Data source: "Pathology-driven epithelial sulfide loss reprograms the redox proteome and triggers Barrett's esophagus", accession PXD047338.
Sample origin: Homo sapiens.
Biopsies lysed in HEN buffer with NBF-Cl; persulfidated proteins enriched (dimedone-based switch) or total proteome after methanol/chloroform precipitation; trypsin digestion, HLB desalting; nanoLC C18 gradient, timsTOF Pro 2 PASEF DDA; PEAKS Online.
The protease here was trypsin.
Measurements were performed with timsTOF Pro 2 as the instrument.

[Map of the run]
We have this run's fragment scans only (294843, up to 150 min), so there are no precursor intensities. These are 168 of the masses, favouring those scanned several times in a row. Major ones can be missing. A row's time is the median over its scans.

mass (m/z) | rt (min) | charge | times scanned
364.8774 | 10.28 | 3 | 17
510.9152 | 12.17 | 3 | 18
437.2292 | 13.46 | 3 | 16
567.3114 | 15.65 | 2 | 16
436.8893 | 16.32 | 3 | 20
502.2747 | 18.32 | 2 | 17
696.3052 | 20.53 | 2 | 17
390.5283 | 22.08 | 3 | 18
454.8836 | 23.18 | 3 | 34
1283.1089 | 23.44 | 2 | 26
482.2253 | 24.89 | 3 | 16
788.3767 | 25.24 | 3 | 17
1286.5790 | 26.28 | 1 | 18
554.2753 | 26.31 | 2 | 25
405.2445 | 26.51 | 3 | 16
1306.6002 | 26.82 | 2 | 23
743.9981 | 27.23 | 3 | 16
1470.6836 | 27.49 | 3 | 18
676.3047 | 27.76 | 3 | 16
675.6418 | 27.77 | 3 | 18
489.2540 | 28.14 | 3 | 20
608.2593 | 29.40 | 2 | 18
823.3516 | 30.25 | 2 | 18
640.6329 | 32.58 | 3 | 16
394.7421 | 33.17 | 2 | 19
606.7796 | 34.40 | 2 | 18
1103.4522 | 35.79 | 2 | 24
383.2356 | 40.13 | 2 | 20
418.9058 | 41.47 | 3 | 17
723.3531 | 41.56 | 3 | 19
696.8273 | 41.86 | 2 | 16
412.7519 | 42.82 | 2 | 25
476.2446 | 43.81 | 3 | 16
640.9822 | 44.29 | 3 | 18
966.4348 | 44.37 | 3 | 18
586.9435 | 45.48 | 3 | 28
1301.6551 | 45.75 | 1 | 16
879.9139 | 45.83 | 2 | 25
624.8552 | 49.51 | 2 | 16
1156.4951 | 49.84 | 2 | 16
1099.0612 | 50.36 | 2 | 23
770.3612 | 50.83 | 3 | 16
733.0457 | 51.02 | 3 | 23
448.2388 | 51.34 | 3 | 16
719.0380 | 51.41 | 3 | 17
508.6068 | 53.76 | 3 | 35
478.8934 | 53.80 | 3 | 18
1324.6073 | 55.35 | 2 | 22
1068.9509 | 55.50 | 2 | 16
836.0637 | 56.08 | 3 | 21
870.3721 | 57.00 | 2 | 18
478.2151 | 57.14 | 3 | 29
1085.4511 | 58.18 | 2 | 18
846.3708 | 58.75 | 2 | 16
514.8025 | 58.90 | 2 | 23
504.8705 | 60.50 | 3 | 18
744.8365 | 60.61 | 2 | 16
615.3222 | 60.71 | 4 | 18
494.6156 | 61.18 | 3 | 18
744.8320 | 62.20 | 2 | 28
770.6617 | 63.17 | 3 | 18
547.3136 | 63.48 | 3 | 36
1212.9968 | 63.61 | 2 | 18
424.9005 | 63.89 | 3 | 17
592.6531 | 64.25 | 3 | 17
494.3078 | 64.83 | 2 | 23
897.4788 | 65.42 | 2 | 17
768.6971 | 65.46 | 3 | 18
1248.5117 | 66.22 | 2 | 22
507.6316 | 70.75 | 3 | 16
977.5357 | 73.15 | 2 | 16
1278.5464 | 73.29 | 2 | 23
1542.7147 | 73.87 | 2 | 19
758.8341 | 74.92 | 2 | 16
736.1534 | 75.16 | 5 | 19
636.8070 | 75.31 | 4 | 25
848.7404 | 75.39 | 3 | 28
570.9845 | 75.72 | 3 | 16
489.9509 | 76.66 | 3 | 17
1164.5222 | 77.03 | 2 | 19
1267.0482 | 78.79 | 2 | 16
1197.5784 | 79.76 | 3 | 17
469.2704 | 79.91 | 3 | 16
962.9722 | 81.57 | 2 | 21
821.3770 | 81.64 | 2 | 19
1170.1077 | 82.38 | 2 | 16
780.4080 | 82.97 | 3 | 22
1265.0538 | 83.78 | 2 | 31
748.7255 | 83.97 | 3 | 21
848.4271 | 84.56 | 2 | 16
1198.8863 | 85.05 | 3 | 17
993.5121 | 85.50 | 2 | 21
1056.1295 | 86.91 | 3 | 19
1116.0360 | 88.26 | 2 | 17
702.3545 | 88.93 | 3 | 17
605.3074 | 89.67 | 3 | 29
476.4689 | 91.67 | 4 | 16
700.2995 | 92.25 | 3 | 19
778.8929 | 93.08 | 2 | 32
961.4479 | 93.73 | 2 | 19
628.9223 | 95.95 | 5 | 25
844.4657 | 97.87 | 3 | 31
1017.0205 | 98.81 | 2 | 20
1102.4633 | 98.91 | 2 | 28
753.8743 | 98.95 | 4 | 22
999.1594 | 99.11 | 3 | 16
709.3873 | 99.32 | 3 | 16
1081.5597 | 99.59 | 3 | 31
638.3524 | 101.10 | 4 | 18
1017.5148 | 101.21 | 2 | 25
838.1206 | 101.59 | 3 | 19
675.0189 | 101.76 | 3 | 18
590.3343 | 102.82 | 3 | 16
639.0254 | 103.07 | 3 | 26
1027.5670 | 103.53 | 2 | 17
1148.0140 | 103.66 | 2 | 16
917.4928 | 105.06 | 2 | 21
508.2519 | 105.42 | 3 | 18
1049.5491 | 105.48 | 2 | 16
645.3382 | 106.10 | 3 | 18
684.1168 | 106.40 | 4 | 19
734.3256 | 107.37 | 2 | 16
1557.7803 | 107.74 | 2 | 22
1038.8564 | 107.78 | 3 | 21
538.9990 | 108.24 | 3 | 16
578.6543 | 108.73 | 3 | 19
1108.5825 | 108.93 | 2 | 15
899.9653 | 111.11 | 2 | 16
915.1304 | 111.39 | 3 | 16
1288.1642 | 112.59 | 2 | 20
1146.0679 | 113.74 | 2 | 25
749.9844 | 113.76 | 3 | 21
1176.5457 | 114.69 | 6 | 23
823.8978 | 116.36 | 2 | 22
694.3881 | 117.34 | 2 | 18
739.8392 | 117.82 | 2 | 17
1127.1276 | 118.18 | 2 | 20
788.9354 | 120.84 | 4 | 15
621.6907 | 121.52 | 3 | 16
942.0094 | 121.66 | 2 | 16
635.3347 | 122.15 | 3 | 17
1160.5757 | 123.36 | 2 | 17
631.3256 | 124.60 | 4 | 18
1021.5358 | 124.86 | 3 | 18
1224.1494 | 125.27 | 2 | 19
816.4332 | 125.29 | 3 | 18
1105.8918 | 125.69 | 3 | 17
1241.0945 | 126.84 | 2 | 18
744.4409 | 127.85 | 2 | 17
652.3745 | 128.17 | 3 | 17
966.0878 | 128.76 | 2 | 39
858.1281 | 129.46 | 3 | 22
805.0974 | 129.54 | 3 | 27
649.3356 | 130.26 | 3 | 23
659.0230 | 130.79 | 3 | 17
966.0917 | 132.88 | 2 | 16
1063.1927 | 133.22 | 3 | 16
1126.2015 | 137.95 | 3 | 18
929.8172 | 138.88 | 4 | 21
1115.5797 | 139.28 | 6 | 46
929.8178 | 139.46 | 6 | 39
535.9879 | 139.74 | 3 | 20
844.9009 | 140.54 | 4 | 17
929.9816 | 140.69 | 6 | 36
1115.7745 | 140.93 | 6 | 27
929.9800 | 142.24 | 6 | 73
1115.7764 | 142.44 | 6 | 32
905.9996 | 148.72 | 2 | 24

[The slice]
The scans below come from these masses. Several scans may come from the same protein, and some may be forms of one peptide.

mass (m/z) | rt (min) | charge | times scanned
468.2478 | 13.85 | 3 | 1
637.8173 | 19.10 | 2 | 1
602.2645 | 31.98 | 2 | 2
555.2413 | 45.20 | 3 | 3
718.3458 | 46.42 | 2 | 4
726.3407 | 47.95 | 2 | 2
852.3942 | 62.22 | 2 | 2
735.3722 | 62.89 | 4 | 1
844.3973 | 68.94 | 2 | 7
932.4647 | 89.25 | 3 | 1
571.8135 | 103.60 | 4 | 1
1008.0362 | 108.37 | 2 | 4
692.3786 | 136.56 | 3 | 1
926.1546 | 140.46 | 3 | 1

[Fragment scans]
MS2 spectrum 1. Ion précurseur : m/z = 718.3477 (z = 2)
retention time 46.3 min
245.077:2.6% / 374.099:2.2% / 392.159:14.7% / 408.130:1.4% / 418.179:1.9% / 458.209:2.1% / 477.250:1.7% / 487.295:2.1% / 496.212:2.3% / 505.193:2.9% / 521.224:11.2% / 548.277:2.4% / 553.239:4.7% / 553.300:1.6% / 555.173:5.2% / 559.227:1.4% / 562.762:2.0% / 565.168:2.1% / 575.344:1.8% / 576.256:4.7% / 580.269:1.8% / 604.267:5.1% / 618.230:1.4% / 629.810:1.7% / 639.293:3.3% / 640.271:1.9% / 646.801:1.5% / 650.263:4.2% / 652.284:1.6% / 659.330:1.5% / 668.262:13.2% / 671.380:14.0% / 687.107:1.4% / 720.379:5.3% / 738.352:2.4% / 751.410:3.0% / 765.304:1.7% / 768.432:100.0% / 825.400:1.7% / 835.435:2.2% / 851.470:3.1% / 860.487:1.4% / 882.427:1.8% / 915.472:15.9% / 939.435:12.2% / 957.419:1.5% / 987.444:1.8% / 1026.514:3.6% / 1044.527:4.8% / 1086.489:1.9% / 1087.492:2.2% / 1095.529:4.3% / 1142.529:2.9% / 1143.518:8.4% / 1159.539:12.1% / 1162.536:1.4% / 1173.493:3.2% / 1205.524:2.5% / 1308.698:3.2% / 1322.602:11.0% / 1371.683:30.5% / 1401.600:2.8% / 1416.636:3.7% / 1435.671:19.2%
Peak identities: 245.077: internal DE, 487.295: y4, 521.224: b4, 548.277: y10-CH4SO(2+), 555.173: internal YDEM(ox), 580.269: y10(2+), 668.262: b5, 671.380: y6, 751.410: y7-NH3, 765.304: b6, 768.432: y7, 851.470: y8-CH4SO, 915.472: y8, 1026.514: y9-H2O, 1044.527: y9, 1142.529: y10-NH3, 1159.539: y10, 1322.602: y11
Best candidate: LYDEM(ox)PPSALQR
Conf.: 0.99

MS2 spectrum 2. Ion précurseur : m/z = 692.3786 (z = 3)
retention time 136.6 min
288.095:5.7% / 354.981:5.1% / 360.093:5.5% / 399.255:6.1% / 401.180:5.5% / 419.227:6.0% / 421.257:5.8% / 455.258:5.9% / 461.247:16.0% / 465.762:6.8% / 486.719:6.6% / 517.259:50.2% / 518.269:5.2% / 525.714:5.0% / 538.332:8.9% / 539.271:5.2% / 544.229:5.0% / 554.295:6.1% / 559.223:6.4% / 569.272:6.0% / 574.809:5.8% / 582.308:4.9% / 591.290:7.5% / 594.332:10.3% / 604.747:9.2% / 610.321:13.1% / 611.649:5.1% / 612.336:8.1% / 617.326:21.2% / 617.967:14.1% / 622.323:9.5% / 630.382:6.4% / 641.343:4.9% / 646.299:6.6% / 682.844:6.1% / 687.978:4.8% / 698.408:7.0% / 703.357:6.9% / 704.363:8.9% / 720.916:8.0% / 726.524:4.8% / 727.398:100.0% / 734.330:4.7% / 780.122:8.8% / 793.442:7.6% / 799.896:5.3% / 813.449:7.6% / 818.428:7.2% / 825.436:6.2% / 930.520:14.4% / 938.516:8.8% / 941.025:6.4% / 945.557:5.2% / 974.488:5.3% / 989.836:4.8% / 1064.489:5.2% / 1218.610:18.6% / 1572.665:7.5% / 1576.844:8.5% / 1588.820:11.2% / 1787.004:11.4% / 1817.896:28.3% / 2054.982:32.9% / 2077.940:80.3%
Peak identities: 455.258: y9-H2O(2+), 517.259: y5, 518.269: b4, 612.336: y6-H2O, 617.326: b5, 704.363: b6, 727.398: y7, 930.520: b8, 941.025: b17-H2O(2+), 1218.610: b11-NH3
Best candidate: LEQFVSILM(ox)ASIPLPDKAS
Conf.: 0.90

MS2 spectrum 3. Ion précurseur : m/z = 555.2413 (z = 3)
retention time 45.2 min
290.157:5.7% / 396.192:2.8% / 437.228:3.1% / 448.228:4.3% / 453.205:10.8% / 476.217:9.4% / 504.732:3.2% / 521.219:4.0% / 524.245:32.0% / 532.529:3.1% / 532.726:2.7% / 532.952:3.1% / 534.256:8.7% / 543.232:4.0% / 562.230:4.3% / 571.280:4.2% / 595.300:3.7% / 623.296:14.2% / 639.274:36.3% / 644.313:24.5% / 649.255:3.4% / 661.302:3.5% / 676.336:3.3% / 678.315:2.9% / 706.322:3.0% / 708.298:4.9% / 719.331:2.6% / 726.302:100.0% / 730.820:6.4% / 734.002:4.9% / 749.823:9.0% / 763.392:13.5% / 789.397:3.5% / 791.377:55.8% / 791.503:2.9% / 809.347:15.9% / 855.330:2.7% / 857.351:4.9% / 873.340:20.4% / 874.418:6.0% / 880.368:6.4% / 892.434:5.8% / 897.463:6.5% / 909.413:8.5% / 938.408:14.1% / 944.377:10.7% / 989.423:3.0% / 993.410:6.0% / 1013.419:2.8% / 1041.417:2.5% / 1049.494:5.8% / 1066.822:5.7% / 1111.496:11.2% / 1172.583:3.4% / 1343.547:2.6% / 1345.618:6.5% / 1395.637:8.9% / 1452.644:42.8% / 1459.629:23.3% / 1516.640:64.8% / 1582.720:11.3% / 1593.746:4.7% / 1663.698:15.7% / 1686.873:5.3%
Peak identities: 396.192: b7(2+), 448.228: a4, 453.205: y3, 476.217: b4, 521.219: y9(2+), 524.245: y4, 562.230: b10-NH3(2+), 595.300: a5, 623.296: b5, 639.274: y5, 708.298: y6-H2O, 726.302: y6, 749.823: y13-H2O(2+), 791.377: b7, 855.330: y7-H2O, 873.340: y7, 874.418: b8-CH4SO, 938.408: b8, 944.377: y8, 1041.417: y9, 1452.644: y13-CH4SO, 1459.629: y12, 1516.640: y13
Best candidate: FGDRFPAM(ox)SDAYDR
Conf.: 0.99

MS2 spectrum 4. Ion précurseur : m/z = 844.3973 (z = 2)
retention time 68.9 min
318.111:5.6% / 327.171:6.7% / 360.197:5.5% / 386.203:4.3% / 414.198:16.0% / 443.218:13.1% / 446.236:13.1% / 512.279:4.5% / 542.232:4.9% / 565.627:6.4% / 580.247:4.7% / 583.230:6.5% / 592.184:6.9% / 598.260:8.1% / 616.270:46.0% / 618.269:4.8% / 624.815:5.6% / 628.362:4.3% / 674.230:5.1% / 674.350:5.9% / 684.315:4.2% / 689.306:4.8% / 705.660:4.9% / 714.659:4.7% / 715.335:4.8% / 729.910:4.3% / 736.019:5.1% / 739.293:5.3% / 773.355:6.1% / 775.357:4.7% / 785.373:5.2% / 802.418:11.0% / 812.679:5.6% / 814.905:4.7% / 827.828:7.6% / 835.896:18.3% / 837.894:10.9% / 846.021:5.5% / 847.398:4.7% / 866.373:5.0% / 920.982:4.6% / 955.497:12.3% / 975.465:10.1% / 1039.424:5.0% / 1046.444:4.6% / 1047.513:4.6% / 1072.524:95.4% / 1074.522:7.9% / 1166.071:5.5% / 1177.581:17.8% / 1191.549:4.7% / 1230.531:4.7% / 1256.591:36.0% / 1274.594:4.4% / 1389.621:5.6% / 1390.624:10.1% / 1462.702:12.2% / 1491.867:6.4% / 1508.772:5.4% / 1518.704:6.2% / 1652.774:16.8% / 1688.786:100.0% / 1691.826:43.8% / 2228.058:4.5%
Peak identities: 386.203: a5, 414.198: b5, 446.236: y4, 598.260: b6-H2O, 616.270: b6, 674.350: y6, 835.896: p-NH3(2+), 975.465: y9, 1072.524: y10, 1256.591: y11-H2O, 1274.594: y11, 1389.621: y12
Best candidate: AGGLDW(ox)PEATEVSPSR
Conf.: 0.40

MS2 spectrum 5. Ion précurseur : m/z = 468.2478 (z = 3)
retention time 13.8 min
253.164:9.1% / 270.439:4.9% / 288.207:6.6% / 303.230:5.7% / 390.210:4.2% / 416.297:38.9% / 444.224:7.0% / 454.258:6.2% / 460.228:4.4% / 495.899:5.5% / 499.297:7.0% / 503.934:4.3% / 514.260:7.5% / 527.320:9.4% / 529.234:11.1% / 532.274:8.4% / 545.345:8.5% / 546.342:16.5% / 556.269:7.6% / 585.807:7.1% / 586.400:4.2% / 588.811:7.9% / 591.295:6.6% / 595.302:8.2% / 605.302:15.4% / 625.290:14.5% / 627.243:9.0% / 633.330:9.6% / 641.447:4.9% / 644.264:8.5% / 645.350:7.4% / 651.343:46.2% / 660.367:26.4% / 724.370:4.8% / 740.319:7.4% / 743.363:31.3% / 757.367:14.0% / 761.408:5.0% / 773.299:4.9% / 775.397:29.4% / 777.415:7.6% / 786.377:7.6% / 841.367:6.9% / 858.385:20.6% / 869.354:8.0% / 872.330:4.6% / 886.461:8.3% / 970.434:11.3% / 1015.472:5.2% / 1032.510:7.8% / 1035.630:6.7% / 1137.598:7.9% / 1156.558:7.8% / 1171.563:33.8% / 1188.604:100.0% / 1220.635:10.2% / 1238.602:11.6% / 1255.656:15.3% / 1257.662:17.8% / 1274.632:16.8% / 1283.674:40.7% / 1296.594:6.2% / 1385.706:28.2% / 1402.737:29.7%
Peak identities: 416.297: y3, 514.260: internal DELR, 527.320: y4-H2O, 529.234: internal REQD, 545.345: y4, 585.807: y9-H2O(2+), 651.343: y10(2+), 660.367: y5, 743.363: b6, 775.397: y6, 841.367: b7-NH3, 858.385: b7, 1015.472: y8-NH3, 1032.510: y8, 1171.563: y9-NH3, 1188.604: y9, 1238.602: b10-H2O, 1283.674: y10-H2O
Best candidate: TLREQDDELRK
Conf.: 0.99

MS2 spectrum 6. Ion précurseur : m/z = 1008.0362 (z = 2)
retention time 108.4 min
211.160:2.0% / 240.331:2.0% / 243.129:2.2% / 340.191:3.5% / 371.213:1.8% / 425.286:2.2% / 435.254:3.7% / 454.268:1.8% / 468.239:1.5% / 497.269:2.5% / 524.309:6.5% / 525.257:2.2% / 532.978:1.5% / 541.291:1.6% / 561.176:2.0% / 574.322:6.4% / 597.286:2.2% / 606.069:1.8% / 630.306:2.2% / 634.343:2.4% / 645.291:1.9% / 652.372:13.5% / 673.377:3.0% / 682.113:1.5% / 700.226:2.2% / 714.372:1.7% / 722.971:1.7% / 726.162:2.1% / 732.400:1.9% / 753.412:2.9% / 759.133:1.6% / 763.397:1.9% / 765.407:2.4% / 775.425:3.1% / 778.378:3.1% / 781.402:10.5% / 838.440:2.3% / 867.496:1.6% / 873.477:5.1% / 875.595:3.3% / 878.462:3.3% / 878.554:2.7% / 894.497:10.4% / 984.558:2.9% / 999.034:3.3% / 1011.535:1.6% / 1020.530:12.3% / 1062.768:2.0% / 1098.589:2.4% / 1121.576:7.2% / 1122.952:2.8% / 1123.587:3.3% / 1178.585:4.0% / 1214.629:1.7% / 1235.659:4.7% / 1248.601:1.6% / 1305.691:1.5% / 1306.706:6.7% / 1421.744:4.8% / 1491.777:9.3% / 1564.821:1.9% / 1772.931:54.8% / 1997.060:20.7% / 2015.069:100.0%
Peak identities: 243.129: b2, 340.191: b3, 435.254: b4-H2O, 468.239: internal PLAAD, 524.309: b5, 574.322: y5, 673.377: y6, 753.412: a8, 763.397: b8-H2O, 781.402: b8, 838.440: y16(2+), 873.477: y8, 878.462: y17-NH3(2+), 894.497: b9, 999.034: p-H2O(2+), 1020.530: y9, 1121.576: y10, 1305.691: y12, 1491.777: y14, 1772.931: y17, 2015.069: p
Best candidate: ELPLAADALTFAEVSKDPK
Conf.: 0.99

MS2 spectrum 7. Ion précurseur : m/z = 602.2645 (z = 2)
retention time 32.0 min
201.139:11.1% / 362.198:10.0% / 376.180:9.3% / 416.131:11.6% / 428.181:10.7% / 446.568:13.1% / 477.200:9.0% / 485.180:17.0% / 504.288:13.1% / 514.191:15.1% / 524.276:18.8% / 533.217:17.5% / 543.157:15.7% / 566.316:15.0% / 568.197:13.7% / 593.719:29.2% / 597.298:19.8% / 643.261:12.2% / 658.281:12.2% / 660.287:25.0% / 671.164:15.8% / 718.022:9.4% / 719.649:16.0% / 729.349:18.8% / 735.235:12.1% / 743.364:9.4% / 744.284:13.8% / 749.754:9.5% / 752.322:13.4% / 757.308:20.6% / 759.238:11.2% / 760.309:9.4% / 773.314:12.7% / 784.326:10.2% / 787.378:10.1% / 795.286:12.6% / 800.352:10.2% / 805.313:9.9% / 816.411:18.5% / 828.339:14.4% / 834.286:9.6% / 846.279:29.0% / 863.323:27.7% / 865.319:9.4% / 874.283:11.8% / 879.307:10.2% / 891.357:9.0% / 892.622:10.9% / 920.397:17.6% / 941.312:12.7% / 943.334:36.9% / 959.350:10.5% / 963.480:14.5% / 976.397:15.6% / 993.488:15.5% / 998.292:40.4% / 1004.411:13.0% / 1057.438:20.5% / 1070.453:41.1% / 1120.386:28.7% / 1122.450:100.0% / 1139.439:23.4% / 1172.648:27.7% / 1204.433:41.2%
Peak identities: 376.180: y3, 504.288: b4, 643.261: b5, 757.308: b6, 800.352: a7, 828.339: b7, 846.279: y7-NH3, 863.323: y7, 959.350: y8-NH3, 976.397: y8
Best candidate: NLIYDNADNK plus an aluminium ion in place of three protons (+23.958 Da), site not determined
Conf.: 0.40

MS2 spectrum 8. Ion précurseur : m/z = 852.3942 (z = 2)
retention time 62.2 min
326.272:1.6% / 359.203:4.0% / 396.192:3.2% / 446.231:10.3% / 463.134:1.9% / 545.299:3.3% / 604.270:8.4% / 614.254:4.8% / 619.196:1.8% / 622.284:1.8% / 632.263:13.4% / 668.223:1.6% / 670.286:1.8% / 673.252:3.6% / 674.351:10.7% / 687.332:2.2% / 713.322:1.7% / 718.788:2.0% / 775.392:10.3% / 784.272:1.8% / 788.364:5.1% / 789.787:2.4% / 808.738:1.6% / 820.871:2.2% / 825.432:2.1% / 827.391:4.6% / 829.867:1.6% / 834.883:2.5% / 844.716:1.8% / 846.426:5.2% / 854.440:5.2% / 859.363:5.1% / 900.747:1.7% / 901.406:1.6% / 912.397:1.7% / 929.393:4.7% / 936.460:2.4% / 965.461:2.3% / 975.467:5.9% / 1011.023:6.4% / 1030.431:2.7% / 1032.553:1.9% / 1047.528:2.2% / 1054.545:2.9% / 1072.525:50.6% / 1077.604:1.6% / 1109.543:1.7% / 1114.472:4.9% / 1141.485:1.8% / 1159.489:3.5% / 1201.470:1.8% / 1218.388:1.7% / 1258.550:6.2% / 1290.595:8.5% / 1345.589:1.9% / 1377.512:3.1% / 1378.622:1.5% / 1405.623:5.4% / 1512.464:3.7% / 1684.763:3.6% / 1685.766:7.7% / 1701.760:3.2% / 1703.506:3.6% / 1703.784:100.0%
Peak identities: 359.203: y3, 396.192: b5-H2O, 446.231: y4, 545.299: y5, 604.270: a6, 614.254: b6-H2O, 632.263: b6, 674.351: y6, 775.392: y7, 788.364: y14(2+), 846.426: y8, 901.406: a9, 929.393: b9, 975.467: y9, 1030.431: b10, 1072.525: y10, 1141.485: b11-H2O, 1159.489: b11, 1258.550: b12, 1290.595: y11, 1345.589: b13, 1405.623: y12, 1703.784: p
Best candidate: AGGLDW(diox)PEATEVSPSR
Conf.: 0.90

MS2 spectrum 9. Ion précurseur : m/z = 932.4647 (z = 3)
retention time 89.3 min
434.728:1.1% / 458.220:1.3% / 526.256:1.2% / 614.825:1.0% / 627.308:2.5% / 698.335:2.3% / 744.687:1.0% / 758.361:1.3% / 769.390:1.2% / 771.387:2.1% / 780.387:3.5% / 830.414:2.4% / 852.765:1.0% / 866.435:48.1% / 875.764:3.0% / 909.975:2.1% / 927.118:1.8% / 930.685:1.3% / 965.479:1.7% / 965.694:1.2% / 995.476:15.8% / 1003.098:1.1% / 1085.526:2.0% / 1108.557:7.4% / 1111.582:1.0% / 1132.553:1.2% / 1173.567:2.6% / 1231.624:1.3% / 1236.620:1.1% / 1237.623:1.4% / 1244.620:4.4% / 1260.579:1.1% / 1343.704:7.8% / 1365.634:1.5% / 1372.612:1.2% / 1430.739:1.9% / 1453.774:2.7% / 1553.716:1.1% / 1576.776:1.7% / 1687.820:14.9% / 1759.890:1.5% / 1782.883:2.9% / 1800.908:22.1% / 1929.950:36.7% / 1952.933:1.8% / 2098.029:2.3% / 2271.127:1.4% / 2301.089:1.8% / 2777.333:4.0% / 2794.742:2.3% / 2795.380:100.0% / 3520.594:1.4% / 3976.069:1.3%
Peak identities: 458.220: internal SEQL, 526.256: y4, 627.308: y5, 698.335: y6, 769.390: y7, 771.387: b15-H2O(2+), 780.387: b15(2+), 866.435: y8, 875.764: y24(3+), 965.479: b18(2+), 995.476: y9, 1108.557: y10, 1236.620: y11, 1237.623: y11+i, 1244.620: b12, 1343.704: b13, 1430.739: b14, 1687.820: b16, 1782.883: b17-H2O, 1800.908: b17, 1929.950: b18, 2098.029: b20, 2301.089: y20, 2795.380: p
Best candidate: LGPGGLDDRYSLVSEQLEPAATSTYR
Conf.: 0.90

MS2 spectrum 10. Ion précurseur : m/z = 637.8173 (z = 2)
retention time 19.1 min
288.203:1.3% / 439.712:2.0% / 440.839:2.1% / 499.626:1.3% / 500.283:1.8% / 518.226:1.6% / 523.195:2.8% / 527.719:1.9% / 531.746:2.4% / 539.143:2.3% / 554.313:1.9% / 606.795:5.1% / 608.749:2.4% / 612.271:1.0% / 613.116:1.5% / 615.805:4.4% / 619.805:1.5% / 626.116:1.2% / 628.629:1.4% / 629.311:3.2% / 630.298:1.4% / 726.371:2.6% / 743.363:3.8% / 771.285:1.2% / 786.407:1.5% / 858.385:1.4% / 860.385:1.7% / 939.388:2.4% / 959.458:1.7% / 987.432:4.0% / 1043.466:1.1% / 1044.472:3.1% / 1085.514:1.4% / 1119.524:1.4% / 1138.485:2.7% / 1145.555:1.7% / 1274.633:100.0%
Relative to scan 5, the neutral mass is about 128.10 Da lighter. The peaks in common include scan 5's b6 and b7. Shifted by that mass: that scan's y3 to 288.203 (y2 here).
Peak identities: 288.203: y2, 500.283: b4, 629.311: p-NH3(2+), 743.363: b6, 858.385: b7, 987.432: b8, 1043.466: y8-NH3, 1274.633: p
Best candidate: TLREQDDELR
Conf.: 0.90

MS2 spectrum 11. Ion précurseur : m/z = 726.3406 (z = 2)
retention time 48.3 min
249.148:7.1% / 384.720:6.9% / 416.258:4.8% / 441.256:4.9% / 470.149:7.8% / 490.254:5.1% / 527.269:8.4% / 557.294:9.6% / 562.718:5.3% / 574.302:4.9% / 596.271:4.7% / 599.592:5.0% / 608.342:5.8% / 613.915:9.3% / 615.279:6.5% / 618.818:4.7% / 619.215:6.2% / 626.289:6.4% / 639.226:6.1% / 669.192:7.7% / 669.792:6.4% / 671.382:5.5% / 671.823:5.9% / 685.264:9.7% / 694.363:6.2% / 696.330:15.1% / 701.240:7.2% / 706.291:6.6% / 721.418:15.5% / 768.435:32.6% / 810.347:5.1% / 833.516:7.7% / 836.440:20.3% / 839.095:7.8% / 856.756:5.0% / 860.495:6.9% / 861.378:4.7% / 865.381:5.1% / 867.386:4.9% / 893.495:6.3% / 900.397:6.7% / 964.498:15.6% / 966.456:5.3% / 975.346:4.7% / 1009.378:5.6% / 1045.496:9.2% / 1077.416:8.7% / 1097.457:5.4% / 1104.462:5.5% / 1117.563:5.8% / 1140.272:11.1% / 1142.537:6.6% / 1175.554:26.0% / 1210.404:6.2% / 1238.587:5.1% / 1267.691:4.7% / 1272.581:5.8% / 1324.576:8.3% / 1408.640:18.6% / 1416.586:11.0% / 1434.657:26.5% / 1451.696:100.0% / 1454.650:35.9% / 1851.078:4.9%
Peak identities: 384.720: y7(2+), 416.258: y3, 557.294: y5-NH3, 669.792: y11(2+), 671.382: y6, 768.435: y7, 1175.554: y10
Best candidate: LYDEM(diox)PPSALQR
Conf.: 0.40

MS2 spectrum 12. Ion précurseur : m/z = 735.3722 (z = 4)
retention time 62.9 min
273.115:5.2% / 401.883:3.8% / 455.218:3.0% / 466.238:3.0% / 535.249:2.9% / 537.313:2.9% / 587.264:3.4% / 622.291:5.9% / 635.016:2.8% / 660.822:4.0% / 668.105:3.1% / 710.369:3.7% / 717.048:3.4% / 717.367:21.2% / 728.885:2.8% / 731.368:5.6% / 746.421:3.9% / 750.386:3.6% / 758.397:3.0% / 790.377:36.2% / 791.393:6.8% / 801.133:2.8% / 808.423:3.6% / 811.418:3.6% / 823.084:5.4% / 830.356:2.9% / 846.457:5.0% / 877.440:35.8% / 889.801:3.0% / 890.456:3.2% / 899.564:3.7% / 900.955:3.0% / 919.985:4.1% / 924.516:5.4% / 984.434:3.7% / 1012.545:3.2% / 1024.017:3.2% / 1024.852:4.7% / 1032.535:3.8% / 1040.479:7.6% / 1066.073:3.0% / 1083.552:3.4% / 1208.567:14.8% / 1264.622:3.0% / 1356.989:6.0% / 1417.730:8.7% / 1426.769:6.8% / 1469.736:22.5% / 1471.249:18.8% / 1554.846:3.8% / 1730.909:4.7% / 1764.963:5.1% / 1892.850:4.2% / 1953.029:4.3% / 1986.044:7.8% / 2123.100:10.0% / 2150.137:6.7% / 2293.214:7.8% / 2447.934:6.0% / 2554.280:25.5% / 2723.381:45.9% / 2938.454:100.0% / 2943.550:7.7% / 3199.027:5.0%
Peak identities: 273.115: b3, 455.218: b5-H2O, 535.249: y4, 622.291: y5, 717.048: b21(3+), 790.377: y7, 1024.017: y19-H2O(2+), 1040.479: y9, 1083.552: y20(2+), 1208.567: y11, 1417.730: y27-NH3(2+), 1469.736: p(2+), 1730.909: b17, 2723.381: y26, 2938.454: p
Best candidate: SQGLSGDKTSGFRPIAKPAYSPASWSSR
Conf.: 0.90

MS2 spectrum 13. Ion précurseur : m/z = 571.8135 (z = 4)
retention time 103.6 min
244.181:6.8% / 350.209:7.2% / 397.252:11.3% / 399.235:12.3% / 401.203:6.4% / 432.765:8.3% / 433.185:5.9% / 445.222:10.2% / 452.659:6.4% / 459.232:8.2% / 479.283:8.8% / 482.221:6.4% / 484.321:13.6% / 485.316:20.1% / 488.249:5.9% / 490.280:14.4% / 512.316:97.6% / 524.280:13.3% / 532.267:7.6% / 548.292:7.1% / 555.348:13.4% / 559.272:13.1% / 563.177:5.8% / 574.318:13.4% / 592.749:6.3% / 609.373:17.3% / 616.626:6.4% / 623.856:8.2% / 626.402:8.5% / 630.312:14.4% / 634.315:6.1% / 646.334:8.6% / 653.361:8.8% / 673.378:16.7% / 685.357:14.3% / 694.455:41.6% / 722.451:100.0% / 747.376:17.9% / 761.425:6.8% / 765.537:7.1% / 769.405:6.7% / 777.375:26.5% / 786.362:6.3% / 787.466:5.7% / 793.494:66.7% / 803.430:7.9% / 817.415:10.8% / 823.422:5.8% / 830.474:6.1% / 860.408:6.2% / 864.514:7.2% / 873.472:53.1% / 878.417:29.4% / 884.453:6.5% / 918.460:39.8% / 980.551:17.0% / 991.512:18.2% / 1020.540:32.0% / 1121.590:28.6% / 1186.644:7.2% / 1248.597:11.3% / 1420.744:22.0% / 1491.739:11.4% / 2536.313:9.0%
Relative to scan 6, this peptide measures about 269.17 Da heavier. The peaks in common include scan 6's y5, y6, y8, y9 and y10. Moved by the same mass: scan 6's b3 to 609.373 (b5 here), b5 to 793.494 (b7 here).
Peak identities: 397.252: b7(2+), 399.235: b3, 401.203: internal DALT, 432.765: b8(2+), 484.321: a4, 490.280: b9(2+), 512.316: b4, 574.318: y5, 609.373: b5, 623.856: b12-H2O(2+), 653.361: y12(2+), 673.378: y6, 722.451: b6, 793.494: b7, 864.514: b8, 873.472: y8, 1020.540: y9, 1121.590: y10, 1420.744: y13
Best candidate: LRELPLAADALTFAEVSKDPK
Conf.: 0.99

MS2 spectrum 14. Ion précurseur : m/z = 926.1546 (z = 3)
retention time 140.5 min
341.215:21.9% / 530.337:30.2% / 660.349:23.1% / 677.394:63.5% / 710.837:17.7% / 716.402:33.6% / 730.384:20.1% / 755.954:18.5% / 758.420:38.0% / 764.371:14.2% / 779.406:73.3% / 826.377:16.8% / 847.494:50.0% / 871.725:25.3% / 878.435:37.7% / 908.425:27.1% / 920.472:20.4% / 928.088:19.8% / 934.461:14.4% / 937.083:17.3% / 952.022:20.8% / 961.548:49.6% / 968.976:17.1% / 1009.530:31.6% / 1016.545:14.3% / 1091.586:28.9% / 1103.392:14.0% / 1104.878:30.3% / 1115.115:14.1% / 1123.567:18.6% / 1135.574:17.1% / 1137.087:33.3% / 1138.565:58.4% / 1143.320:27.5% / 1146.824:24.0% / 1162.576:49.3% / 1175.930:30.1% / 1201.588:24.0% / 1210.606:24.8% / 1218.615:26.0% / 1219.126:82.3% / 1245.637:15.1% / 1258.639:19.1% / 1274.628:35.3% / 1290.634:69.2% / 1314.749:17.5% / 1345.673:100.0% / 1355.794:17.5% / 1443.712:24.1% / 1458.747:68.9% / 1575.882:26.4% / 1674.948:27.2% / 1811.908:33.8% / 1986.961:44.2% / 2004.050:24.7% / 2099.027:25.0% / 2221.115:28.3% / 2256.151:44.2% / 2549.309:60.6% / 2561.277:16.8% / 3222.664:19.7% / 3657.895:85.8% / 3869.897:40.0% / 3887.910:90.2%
Peak identities: 341.215: b3, 677.394: y5, 716.402: y12(2+), 779.406: b14(2+), 847.494: y7, 920.472: p-NH3(3+), 961.548: y8, 1137.087: y20(2+), 1218.615: y21(2+), 1274.628: b11, 1345.673: b12, 1458.747: b13, 1986.961: b18, 2256.151: y20-NH3, 2549.309: y22
Best candidate: NLIYDNADNKLALVEENGIFELLR
Conf.: 0.99

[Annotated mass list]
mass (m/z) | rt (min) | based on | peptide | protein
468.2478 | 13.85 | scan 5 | TLREQDDELRK | PKP3
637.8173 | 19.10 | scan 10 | TLREQDDELR | PKP3
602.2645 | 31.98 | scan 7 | NLIYDNADNK, carrying an aluminium ion in place of three protons (+23.958 Da) at an undetermined site (only a guess) | PKP3, if the peptide is right
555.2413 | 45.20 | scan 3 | FGDRFPAM(ox)SDAYDR | PNP
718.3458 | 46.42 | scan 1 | LYDEM(ox)PPSALQR | PKP3
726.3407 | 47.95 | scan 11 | LYDEM(diox)PPSALQR (only a guess) | PKP3, if the peptide is right
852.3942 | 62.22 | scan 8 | AGGLDW(diox)PEATEVSPSR | PKP3
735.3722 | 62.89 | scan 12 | SQGLSGDKTSGFRPIAKPAYSPASWSSR | PKP3
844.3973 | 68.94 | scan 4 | AGGLDW(ox)PEATEVSPSR (only a guess) | PKP3, if the peptide is right
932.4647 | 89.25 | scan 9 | LGPGGLDDRYSLVSEQLEPAATSTYR | PKP3
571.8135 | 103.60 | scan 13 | LRELPLAADALTFAEVSKDPK | PKP3
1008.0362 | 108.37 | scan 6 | ELPLAADALTFAEVSKDPK | PKP3
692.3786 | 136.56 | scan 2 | LEQFVSILM(ox)ASIPLPDKAS | PNP
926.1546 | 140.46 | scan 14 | NLIYDNADNKLALVEENGIFELLR | PKP3

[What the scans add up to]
- Scans 1, 5, 6, 8, 9, 10, 12, 13 and 14: 9 peptides of Plakophilin-3 (PKP3, Q9Y446). These scans cover residues 95-122, 186-211, 226-241, 387-421, 538-549 and 577-597 of its 797 residues. Scans 4, 7 and 11 may belong here too.
- Scans 2 and 3: 2 peptides of Purine nucleoside phosphorylase (PNP, P00491). These scans cover residues 155-168 and 271-289 of its 289 residues.